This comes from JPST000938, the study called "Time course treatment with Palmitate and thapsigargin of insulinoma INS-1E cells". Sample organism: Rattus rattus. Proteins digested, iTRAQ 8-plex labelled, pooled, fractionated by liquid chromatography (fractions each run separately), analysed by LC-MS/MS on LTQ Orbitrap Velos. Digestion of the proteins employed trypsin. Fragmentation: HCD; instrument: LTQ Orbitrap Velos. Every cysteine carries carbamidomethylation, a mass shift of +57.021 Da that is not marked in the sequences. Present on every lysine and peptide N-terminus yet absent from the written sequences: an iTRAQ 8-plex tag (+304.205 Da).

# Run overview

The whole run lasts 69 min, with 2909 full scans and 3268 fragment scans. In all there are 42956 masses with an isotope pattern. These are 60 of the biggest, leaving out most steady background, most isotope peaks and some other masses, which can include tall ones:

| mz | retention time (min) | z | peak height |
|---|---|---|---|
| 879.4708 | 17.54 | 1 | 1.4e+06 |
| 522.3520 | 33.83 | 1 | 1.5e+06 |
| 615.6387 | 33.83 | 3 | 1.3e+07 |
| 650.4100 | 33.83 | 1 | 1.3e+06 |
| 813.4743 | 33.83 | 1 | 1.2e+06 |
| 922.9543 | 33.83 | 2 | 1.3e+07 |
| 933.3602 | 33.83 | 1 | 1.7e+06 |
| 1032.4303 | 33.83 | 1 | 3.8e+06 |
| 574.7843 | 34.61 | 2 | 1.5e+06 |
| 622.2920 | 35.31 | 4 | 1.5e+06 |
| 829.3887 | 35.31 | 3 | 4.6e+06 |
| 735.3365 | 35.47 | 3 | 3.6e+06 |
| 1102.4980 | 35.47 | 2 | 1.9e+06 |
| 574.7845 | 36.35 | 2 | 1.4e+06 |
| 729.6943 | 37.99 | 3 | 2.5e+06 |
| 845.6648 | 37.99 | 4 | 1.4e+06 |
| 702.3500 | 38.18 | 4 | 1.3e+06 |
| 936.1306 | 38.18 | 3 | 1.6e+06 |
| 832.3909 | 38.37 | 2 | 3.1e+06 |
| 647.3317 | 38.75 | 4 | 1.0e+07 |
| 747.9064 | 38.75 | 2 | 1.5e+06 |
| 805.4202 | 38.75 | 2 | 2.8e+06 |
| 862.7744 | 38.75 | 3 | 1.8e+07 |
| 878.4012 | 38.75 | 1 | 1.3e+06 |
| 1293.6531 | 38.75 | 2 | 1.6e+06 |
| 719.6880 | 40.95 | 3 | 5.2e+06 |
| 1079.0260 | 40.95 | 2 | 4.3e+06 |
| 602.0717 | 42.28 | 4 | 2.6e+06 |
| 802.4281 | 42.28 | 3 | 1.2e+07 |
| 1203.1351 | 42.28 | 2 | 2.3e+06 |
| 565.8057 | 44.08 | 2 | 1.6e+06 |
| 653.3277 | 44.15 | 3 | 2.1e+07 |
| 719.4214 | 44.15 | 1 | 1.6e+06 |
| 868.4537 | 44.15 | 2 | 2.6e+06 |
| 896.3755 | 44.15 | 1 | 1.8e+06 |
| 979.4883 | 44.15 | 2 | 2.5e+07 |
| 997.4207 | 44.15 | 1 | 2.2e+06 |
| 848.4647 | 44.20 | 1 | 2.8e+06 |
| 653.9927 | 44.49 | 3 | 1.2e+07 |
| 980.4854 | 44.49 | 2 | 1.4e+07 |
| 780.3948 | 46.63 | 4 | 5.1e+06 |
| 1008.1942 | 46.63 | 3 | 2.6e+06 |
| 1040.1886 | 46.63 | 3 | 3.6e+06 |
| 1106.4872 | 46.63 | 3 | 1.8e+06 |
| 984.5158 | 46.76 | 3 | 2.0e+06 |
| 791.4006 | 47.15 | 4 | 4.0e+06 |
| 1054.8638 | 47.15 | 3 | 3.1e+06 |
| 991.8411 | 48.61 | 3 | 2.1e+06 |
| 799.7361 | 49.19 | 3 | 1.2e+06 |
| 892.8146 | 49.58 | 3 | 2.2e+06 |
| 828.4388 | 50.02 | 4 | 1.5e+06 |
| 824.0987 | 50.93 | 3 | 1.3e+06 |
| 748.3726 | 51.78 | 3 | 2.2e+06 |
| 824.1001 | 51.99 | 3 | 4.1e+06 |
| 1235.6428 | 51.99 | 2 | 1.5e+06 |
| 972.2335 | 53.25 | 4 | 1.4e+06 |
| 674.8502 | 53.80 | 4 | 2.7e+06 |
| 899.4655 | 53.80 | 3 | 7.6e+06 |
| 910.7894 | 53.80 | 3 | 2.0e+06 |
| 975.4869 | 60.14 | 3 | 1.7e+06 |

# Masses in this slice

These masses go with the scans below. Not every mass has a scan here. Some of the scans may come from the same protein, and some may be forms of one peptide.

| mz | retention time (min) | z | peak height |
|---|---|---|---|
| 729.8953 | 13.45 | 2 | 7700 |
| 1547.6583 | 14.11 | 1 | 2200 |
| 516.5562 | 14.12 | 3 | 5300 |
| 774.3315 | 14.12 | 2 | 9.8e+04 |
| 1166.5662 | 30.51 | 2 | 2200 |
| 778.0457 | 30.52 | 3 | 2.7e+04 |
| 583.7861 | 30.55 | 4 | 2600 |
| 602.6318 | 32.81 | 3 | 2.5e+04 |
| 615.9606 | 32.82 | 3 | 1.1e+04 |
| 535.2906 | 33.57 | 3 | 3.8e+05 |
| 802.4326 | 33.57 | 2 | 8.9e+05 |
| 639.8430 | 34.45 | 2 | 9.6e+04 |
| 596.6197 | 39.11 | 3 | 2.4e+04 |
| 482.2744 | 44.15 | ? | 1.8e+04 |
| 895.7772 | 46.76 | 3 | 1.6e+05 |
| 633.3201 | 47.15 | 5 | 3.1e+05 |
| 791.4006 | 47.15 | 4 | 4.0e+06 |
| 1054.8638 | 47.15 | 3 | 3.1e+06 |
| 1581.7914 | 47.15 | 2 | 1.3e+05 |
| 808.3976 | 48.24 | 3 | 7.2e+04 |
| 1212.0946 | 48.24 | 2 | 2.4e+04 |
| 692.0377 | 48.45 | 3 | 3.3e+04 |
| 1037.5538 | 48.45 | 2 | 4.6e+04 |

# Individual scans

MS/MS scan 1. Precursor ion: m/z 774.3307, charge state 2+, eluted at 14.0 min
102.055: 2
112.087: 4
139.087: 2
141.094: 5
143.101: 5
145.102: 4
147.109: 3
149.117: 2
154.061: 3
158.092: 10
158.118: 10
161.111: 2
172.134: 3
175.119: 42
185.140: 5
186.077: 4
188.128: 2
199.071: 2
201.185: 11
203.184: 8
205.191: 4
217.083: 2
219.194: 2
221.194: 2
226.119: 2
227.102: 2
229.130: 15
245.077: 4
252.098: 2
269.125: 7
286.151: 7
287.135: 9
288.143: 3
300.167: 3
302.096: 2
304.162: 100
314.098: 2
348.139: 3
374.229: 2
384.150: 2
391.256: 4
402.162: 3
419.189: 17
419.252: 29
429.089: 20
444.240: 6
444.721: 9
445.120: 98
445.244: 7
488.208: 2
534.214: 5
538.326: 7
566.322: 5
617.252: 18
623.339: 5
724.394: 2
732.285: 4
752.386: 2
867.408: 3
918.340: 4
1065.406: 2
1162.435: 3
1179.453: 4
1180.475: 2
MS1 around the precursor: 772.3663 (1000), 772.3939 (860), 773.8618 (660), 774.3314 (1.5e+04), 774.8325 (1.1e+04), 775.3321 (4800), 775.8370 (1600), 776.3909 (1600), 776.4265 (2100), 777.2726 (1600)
Identified fragments: 175.119 is y1 +R, 304.162 is y2 +E, 419.189 is y3 +D, 534.214 is y4 +D, 419.252 is b1 +N, 566.322 is b2 +F, 623.339 is b3 +G, 752.386 is b4 +E, 867.408 is b5 +D, 158.092 is y1-NH3, 286.151 is y2-H2O, 287.135 is y2-NH3, 402.162 is y3-NH3, 617.252 is y5-CH4SO, 732.285 is y6-CH4SO, 918.340 is y8-CH4SO, 1065.406 is y9-CH4SO, 391.256 is a1, 538.326 is a2, 724.394 is a4, 217.083 is int ED-CO, 245.077 is int ED, 302.096 is int GED, 102.055 is immonium E, 112.087 is immonium R-NH3, 288.143 is y2-NH3 isotope
Peptide: NFGEDM[Oxidation]DDER (prob. 0.99)
Protein: Polyadenylate-binding protein 1 (Pabpc1, Q9EPH8, Rattus norvegicus)

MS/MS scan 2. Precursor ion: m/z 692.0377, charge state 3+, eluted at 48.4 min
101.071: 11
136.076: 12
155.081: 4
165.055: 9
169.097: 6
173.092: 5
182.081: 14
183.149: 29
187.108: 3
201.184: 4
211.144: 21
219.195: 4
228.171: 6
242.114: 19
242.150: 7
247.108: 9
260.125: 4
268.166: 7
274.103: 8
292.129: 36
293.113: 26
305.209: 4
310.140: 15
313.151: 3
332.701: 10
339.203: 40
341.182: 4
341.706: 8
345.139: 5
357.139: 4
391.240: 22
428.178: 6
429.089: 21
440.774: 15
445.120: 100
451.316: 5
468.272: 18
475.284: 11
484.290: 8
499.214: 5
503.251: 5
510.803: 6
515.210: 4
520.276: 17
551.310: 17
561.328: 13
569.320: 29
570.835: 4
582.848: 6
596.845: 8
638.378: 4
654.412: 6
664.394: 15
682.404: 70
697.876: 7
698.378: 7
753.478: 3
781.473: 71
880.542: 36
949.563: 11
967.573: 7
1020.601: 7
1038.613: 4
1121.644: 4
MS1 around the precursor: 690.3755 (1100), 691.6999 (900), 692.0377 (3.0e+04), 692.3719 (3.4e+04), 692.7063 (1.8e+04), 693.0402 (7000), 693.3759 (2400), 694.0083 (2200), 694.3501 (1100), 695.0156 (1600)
Identified fragments: 182.081 is y1 +Y, 310.140 is y2 +Q, 520.276 is y4 +PL, 468.272 is b1 +Y, 569.320 is b2 +T, 682.404 is b3 +I, 781.473 is b4 +V, 880.542 is b5 +V, 967.573 is b6 +S, 1038.613 is b7 +A, 292.129 is y2-H2O, 293.113 is y2-NH3, 503.251 is y4-NH3, 551.310 is b2-H2O, 664.394 is b3-H2O, 949.563 is b6-H2O, 1020.601 is b7-H2O, 1121.644 is b8-H2O, 654.412 is a3, 753.478 is a4, 155.081 is int AT-H2O, 169.097 is int AP, 173.092 is int AT, 183.149 is int PL-CO, 187.108 is int VS, 211.144 is int PL, 242.114 is int SAT-H2O, 242.150 is int LQ, 260.125 is int SAT, 274.103 is int ASD, 339.203 is int PLQ, 345.139 is int ASDA, 101.071 is immonium Q, 136.076 is immonium Y, 305.209 is intact tag
Peptide: YTIVVSATASDAAPLQY (prob. 0.99)
Protein: ATP synthase F(1) complex subunit alpha, mitochondrial (Atp5f1a, P15999, Rattus norvegicus)

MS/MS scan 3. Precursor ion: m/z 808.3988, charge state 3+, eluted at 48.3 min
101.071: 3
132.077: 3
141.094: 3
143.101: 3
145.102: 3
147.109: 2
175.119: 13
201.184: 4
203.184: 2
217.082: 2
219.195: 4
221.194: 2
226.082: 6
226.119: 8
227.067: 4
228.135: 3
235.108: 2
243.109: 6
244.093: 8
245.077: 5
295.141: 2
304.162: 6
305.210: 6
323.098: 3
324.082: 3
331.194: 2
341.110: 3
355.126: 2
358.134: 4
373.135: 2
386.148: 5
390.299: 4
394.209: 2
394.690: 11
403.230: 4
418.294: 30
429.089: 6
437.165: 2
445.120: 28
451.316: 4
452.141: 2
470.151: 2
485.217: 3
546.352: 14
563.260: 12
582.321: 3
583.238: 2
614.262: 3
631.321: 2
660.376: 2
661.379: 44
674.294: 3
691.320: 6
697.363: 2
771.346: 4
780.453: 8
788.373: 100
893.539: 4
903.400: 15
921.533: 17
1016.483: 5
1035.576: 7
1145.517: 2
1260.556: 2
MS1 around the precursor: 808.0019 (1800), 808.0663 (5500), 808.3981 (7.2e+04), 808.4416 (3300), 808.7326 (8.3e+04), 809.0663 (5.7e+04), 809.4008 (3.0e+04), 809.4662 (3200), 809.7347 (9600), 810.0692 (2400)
Identified fragments: 175.119 is y1 +R, 304.162 is y2 +E, 403.230 is y3 +V, 563.260 is y4 +C, 691.320 is y5 +Q, 788.373 is y6 +P, 394.690 is y6++, 903.400 is y7 +D, 1016.483 is y8 +L, 1145.517 is y9 +E, 1260.556 is y10 +D, 418.294 is b1 +I, 546.352 is b2 +Q, 661.379 is b3 +D, 921.533 is b5 +FL, 1035.576 is b6 +N, 674.294 is y5-NH3, 771.346 is y6-NH3, 390.299 is a1, 893.539 is a5, 217.082 is int DE-CO, 226.119 is int PQ, 227.067 is int DE-H2O, 228.135 is int LN, 243.109 is int NQ, 244.093 is int QD, 245.077 is int DE, 355.126 is int QDE-H2O, 358.134 is int NQD, 373.135 is int QDE, 386.148 is int PQC, 485.217 is int PQCV, 614.262 is int PQCVE, 101.071 is immonium Q, 305.210 is intact tag
Peptide: IQDFLNQDELDPQCVER (prob. 0.99)
Protein: ATP-binding cassette sub-family C member 3 (Abcc3, O88563, Rattus norvegicus)

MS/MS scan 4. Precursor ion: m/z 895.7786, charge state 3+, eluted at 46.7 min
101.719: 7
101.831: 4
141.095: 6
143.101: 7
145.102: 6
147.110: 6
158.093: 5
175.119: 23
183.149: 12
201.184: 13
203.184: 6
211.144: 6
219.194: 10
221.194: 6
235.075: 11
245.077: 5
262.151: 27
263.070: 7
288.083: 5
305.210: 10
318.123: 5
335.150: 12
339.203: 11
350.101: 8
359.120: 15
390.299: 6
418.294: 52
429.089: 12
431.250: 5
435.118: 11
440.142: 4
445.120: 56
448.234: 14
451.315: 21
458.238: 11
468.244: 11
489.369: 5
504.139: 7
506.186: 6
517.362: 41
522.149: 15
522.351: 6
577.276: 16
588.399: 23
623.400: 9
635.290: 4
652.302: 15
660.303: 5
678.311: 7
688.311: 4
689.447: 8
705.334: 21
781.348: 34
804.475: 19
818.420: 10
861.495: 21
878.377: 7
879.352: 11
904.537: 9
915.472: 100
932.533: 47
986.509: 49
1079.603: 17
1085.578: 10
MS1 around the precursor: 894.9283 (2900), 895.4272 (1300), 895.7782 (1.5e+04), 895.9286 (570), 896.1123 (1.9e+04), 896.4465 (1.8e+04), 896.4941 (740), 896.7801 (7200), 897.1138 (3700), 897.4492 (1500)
Identified fragments: 175.119 is y1 +R, 335.150 is y2 +C, 448.234 is y3 +I, 577.276 is y4 +E, 705.334 is y5 +Q, 818.420 is y6 +L, 915.472 is y7 +P, 458.238 is y7++, 986.509 is y8 +A, 1085.578 is y9 +V, 418.294 is b1 +L, 517.362 is b2 +V, 588.399 is b3 +A, 689.447 is b4 +T, 804.475 is b5 +D, 861.495 is b6 +G, 932.533 is b7 +A, 1079.603 is b8 +F, 158.093 is y1-NH3, 318.123 is y2-NH3, 688.311 is y5-NH3, 678.311 is y12-NH3++, 390.299 is a1, 489.369 is a2, 904.537 is a7, 183.149 is int PL-CO, 211.144 is int PL, 235.075 is int SM[Oxidation], 263.070 is int M[Oxidation]D, 288.083 is int DGD, 339.203 is int PLQ, 350.101 is int SM[Oxidation]D, 435.118 is int M[Oxidation]DGD, 468.244 is int PLQE, 305.210 is intact tag
Peptide: LVATDGAFSM[Oxidation]DGDVAPLQEICR (prob. 0.99)
Protein: Glycine C-acetyltransferase (Gcat, A0A0G2K2Q2, Rattus norvegicus)

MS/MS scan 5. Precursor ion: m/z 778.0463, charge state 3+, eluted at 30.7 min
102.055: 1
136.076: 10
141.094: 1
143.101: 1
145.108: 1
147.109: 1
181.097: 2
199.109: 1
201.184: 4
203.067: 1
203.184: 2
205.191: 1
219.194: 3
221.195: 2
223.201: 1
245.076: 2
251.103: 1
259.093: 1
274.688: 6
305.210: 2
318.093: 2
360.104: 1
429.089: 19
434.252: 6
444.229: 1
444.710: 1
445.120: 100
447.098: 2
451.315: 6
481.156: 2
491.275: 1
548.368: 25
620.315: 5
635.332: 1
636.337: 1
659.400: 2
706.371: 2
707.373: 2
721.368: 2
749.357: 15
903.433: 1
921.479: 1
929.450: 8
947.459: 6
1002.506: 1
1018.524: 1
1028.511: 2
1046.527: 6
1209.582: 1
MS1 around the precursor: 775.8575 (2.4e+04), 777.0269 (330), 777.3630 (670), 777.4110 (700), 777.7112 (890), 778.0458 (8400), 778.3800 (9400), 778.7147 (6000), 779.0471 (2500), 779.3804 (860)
Identified fragments: 451.315 is y1 +K, 548.368 is y2 +P, 274.688 is y2++, 921.479 is y5 +DEE, 434.252 is b1 +E, 491.275 is b2 +G, 620.315 is b3 +E, 749.357 is b4 +E, 947.459 is b6 +PT, 1046.527 is b7 +V, 1209.582 is b8 +Y, 659.400 is y3-H2O, 929.450 is b6-H2O, 1028.511 is b7-H2O, 721.368 is a4, 1018.524 is a7, 318.093 is int SDD, 360.104 is int DDE, 481.156 is int YSDD, 102.055 is immonium E, 136.076 is immonium Y, 305.210 is intact tag
Peptide: EGEEPTVYSDDEEPK (prob. 0.99)
Protein: Membrane-associated progesterone receptor component 1 (Pgrmc1, P70580, Rattus norvegicus)

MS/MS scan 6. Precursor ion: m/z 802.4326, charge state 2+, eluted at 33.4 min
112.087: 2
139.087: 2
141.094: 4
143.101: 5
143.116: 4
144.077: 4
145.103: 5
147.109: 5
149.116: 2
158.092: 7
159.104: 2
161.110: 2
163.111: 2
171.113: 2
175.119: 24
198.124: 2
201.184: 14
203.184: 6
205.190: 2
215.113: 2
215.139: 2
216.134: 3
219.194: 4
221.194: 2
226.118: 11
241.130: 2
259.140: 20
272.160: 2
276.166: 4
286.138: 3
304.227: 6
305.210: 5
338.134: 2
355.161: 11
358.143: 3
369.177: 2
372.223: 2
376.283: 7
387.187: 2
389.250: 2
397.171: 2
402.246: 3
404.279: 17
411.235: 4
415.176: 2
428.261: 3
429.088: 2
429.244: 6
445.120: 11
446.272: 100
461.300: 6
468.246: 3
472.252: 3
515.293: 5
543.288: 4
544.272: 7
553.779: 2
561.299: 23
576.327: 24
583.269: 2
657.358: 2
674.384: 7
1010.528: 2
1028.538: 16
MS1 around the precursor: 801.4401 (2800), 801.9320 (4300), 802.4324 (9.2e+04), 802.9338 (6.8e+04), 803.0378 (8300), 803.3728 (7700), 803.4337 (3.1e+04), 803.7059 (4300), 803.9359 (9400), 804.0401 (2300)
Identified fragments: 175.119 is y1 +R, 276.166 is y2 +T, 389.250 is y3 +I, 446.272 is y4 +G, 561.299 is y5 +N[Deamidated], 674.384 is y6 +L, 1028.538 is y9 +PQE, 404.279 is b1 +V, 461.300 is b2 +G, 576.327 is b3 +D, 158.092 is y1-NH3, 259.140 is y2-NH3, 372.223 is y3-NH3, 428.261 is y4-H2O, 429.244 is y4-NH3, 543.288 is y5-H2O, 544.272 is y5-NH3, 657.358 is y6-NH3, 1010.528 is y9-H2O, 376.283 is a1, 143.116 is int GI-CO, 171.113 is int GI, 198.124 is int PQ-CO, 215.139 is int IT, 226.118 is int PQ, 272.160 is int GIT, 286.138 is int LN[Deamidated]G, 355.161 is int PQE, 387.187 is int N[Deamidated]GIT, 415.176 is int ELN[Deamidated]G, 468.246 is int PQEL, 583.269 is int PQELN[Deamidated], 112.087 is immonium R-NH3, 305.210 is intact tag
Peptide: VGDPQELN[Deamidated]GITR (prob. 0.99)
Protein: Fatty acid synthase (Fasn, P12785, Rattus norvegicus)

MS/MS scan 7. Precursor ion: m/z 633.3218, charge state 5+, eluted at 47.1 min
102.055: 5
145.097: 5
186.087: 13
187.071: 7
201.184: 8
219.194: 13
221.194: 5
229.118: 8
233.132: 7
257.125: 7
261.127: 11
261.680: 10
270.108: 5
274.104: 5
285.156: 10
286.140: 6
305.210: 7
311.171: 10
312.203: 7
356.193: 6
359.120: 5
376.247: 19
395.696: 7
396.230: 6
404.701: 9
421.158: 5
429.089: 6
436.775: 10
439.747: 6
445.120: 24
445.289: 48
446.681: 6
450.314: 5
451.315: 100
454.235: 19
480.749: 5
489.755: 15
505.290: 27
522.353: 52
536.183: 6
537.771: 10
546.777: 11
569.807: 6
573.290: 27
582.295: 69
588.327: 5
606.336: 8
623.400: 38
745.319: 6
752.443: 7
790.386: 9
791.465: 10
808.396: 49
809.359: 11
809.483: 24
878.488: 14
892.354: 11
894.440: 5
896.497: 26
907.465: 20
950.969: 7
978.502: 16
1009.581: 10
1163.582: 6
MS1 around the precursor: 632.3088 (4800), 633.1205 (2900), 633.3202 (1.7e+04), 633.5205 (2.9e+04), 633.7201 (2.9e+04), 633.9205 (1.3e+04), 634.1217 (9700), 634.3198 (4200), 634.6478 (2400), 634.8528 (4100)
Identified fragments: 451.315 is y1 +K, 522.353 is y2 +A, 261.680 is y2++, 623.400 is y3 +T, 312.203 is y3++, 752.443 is y4 +E, 896.497 is y6 +SG, 1009.581 is y7 +L, 950.969 is y15++, 376.247 is b1 +A, 505.290 is b2 +E, 606.336 is b3 +T, 808.396 is b5 +SD, 907.465 is b6 +V, 978.502 is b7 +A, 1163.582 is b9 +NA, 396.230 is y5-H2O++, 878.488 is y6-H2O, 439.747 is y6-H2O++, 569.807 is y8-H2O++, 588.327 is b3-H2O, 790.386 is b5-H2O, 186.087 is int AN, 187.071 is int AD, 229.118 is int LD, 233.132 is int IM[Oxidation]-CO, 257.125 is int ANA, 261.127 is int IM[Oxidation], 274.104 is int SGE, 285.156 is int VAN, 286.140 is int DVA, 356.193 is int VANA, 359.120 is int DGAD, 421.158 is int CIM[Oxidation], 536.183 is int DCIM[Oxidation], 102.055 is immonium E, 305.210 is intact tag
Peptide: AETSDVANAVLDGADCIM[Oxidation]LSGETAK (prob. 0.99)
Protein: Pyruvate kinase PKLR (Pklr, P12928, Rattus norvegicus)

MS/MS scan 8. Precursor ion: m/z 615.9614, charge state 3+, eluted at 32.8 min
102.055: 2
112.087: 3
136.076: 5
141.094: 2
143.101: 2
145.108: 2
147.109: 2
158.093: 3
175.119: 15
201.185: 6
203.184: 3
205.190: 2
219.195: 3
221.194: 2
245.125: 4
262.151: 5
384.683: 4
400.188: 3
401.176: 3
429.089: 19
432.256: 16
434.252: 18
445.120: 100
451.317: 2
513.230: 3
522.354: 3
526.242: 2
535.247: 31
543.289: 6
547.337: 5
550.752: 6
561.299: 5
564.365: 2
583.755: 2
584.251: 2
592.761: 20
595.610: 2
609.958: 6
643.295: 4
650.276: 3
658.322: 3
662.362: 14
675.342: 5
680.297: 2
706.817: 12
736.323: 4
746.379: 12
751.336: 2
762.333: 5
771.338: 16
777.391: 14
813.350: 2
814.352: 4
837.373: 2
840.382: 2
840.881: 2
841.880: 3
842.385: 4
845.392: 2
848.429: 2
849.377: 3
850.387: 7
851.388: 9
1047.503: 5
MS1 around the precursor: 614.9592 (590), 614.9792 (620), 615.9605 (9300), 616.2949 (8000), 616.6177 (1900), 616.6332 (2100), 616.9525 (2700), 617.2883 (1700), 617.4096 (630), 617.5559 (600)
Identified fragments: none made
Peptide: none found

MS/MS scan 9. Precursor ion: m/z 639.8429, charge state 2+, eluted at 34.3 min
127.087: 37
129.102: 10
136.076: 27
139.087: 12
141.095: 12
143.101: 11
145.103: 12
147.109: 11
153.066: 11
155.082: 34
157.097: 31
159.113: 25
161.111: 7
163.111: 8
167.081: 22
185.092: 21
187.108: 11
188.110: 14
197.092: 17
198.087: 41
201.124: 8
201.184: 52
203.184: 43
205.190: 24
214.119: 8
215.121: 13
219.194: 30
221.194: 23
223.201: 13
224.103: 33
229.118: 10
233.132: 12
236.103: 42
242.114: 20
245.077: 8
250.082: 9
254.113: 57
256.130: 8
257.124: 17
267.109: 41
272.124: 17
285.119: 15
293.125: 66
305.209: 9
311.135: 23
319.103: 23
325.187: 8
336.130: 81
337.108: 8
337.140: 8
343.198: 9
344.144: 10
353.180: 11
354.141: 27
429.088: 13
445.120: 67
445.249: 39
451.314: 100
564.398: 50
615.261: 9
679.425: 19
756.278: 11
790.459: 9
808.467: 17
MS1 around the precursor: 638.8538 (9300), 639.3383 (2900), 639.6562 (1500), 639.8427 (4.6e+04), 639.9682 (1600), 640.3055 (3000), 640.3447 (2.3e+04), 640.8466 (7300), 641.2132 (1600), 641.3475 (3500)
Identified fragments: none made
Peptide: no confident match

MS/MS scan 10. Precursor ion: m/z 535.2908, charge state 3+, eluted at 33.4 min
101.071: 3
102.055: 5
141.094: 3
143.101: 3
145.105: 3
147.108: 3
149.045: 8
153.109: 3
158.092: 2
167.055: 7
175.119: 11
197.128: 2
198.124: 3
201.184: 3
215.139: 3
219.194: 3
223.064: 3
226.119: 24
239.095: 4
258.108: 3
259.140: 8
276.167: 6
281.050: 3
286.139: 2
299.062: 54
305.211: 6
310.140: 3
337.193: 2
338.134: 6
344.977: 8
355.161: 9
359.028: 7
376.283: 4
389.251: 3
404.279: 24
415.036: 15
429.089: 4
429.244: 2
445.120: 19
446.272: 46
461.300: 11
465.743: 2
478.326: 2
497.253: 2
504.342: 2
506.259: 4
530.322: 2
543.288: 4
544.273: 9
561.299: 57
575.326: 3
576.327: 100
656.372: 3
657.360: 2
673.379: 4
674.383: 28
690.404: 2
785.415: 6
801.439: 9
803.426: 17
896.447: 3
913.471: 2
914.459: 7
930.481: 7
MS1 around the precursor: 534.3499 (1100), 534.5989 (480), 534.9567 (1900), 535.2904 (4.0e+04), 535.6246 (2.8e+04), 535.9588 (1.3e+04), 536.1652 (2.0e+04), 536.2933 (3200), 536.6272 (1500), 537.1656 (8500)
The same neutral mass as scan 6, in a different charge state and at about the same time. Recurring here: that scan's b2, b3, y1, y2, y3, y4, y5 and y6.
Identified fragments: 175.119 is y1 +R, 276.167 is y2 +T, 389.251 is y3 +I, 446.272 is y4 +G, 561.299 is y5 +N[Deamidated], 674.383 is y6 +L, 803.426 is y7 +E, 404.279 is b1 +V, 461.300 is b2 +G, 576.327 is b3 +D, 673.379 is b4 +P, 801.439 is b5 +Q, 930.481 is b6 +E, 158.092 is y1-NH3, 259.140 is y2-NH3, 429.244 is y4-NH3, 543.288 is y5-H2O, 544.273 is y5-NH3, 656.372 is y6-H2O, 657.360 is y6-NH3, 785.415 is y7-H2O, 914.459 is y8-NH3, 506.259 is y9-NH3++, 376.283 is a1, 197.128 is int IT-H2O, 198.124 is int PQ-CO, 215.139 is int IT, 226.119 is int PQ, 258.108 is int QE, 286.139 is int LN[Deamidated]G, 355.161 is int PQE, 101.071 is immonium Q, 102.055 is immonium E, 305.211 is intact tag
Peptide: VGDPQELN[Deamidated]GITR (prob. 0.99)
Protein: Fatty acid synthase (Fasn, P12785, Rattus norvegicus)

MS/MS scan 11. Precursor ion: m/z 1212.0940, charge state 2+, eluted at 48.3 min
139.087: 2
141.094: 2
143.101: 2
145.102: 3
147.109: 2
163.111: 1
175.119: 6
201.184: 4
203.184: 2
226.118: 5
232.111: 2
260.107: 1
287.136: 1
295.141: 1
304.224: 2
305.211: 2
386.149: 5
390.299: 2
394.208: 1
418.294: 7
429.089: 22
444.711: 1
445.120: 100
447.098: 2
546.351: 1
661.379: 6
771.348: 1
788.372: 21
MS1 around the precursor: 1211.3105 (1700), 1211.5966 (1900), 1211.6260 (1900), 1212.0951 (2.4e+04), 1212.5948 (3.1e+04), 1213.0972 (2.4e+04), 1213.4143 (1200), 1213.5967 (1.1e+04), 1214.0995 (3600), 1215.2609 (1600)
The same neutral mass as scan 3, in a different charge state and at about the same time. Recurring here: scan 3's b1, b2, b3, y1 and y6.
Identified fragments: 175.119 is y1 +R, 788.372 is y6, 418.294 is b1 +I, 546.351 is b2 +Q, 661.379 is b3 +D, 287.136 is y2-NH3, 771.348 is y6-NH3, 390.299 is a1, 386.149 is int PQC, 305.211 is intact tag
Peptide: IQDFLNQDELDPQCVER (prob. 0.90)
Protein: ATP-binding cassette sub-family C member 3 (Abcc3, O88563, Rattus norvegicus)

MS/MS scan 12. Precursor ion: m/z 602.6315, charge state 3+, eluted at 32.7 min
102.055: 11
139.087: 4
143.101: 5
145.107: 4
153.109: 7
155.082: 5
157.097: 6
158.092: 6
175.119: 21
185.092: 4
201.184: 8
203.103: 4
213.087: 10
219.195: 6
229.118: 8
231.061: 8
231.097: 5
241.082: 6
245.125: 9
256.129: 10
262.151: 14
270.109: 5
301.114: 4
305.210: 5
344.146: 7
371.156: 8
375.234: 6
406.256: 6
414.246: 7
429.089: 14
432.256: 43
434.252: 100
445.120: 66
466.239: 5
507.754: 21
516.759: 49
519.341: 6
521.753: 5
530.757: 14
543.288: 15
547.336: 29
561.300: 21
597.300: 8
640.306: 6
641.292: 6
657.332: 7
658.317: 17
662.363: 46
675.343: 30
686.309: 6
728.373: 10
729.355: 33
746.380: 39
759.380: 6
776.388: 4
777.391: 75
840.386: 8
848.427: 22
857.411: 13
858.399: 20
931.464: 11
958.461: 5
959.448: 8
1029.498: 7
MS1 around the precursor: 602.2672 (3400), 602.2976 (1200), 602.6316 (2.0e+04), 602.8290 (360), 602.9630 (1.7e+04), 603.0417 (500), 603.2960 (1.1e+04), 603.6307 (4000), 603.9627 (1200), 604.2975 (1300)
Identified fragments: 175.119 is y1 +R, 262.151 is y2 +S, 375.234 is y3 +L, 432.256 is y4 +G, 561.300 is y5 +E, 675.343 is y6 +N, 746.380 is y7 +A, 958.461 is y9 +T[Dehydrated]E, 1029.498 is y10 +A, 434.252 is b1 +E, 547.336 is b2 +L, 662.363 is b3 +D, 777.391 is b4 +D, 848.427 is b5 +A, 931.464 is b6 +T[Dehydrated], 158.092 is y1-NH3, 245.125 is y2-NH3, 414.246 is y4-H2O, 543.288 is y5-H2O, 657.332 is y6-H2O, 658.317 is y6-NH3, 728.373 is y7-H2O, 729.355 is y7-NH3, 857.411 is y8-H2O, 858.399 is y8-NH3, 759.380 is b4-H2O, 406.256 is a1, 519.341 is a2, 155.082 is int AT[Dehydrated], 185.092 is int T[Dehydrated]E-CO, 213.087 is int T[Dehydrated]E, 229.118 is int LD, 231.061 is int DD, 270.109 is int DAT[Dehydrated], 301.114 is int NEG, 344.146 is int LDD, 102.055 is immonium E, 305.210 is intact tag
Peptide: ELDDAT[Dehydrated]EANEGLSR (prob. 0.55) / ELDDATE[Dehydrated]ANEGLSR (prob. 0.35)
Positional isomers that this scan does not fully resolve.
Protein: Myosin-10 (Myh10, Q9JLT0, Rattus norvegicus)

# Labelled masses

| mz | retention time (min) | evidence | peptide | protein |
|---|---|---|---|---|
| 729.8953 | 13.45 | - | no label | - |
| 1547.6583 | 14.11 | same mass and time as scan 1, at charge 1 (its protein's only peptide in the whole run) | NFGEDM[Oxidation]DDER | Pabpc1 (rests on one peptide) |
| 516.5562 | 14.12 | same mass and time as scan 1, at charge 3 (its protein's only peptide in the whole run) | NFGEDM[Oxidation]DDER | Pabpc1 (rests on one peptide) |
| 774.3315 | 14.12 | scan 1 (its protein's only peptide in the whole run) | NFGEDM[Oxidation]DDER | Pabpc1 (rests on one peptide) |
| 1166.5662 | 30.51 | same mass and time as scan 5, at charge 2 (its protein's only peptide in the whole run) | EGEEPTVYSDDEEPK | Pgrmc1 (rests on one peptide) |
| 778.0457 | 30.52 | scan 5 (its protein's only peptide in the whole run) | EGEEPTVYSDDEEPK | Pgrmc1 (rests on one peptide) |
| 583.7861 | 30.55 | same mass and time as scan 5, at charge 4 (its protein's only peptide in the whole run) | EGEEPTVYSDDEEPK | Pgrmc1 (rests on one peptide) |
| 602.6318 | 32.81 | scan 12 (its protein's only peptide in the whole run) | ELDDAT[Dehydrated]EANEGLSR (site uncertain) | Myh10 (rests on one peptide) |
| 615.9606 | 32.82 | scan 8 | no label | - |
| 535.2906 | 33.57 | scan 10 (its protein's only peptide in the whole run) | VGDPQELN[Deamidated]GITR | Fasn (rests on one peptide) |
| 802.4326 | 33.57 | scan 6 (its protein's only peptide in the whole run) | VGDPQELN[Deamidated]GITR | Fasn (rests on one peptide) |
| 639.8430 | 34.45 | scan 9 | no label | - |
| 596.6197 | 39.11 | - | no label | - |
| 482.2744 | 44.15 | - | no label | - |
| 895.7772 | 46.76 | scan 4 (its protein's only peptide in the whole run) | LVATDGAFSM[Oxidation]DGDVAPLQEICR | Gcat (rests on one peptide) |
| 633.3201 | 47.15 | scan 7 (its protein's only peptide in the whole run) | AETSDVANAVLDGADCIM[Oxidation]LSGETAK | Pklr (rests on one peptide) |
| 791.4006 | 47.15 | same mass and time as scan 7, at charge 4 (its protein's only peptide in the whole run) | AETSDVANAVLDGADCIM[Oxidation]LSGETAK | Pklr (rests on one peptide) |
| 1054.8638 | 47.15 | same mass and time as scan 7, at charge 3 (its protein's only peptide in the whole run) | AETSDVANAVLDGADCIM[Oxidation]LSGETAK | Pklr (rests on one peptide) |
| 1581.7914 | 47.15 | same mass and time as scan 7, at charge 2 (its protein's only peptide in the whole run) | AETSDVANAVLDGADCIM[Oxidation]LSGETAK | Pklr (rests on one peptide) |
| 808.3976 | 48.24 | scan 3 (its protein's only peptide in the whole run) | IQDFLNQDELDPQCVER | Abcc3 (rests on one peptide) |
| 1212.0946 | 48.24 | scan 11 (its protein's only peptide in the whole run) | IQDFLNQDELDPQCVER | Abcc3 (rests on one peptide) |
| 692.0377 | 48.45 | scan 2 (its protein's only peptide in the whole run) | YTIVVSATASDAAPLQY | Atp5f1a (rests on one peptide) |
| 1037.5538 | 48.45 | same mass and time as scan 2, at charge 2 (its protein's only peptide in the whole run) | YTIVVSATASDAAPLQY | Atp5f1a (rests on one peptide) |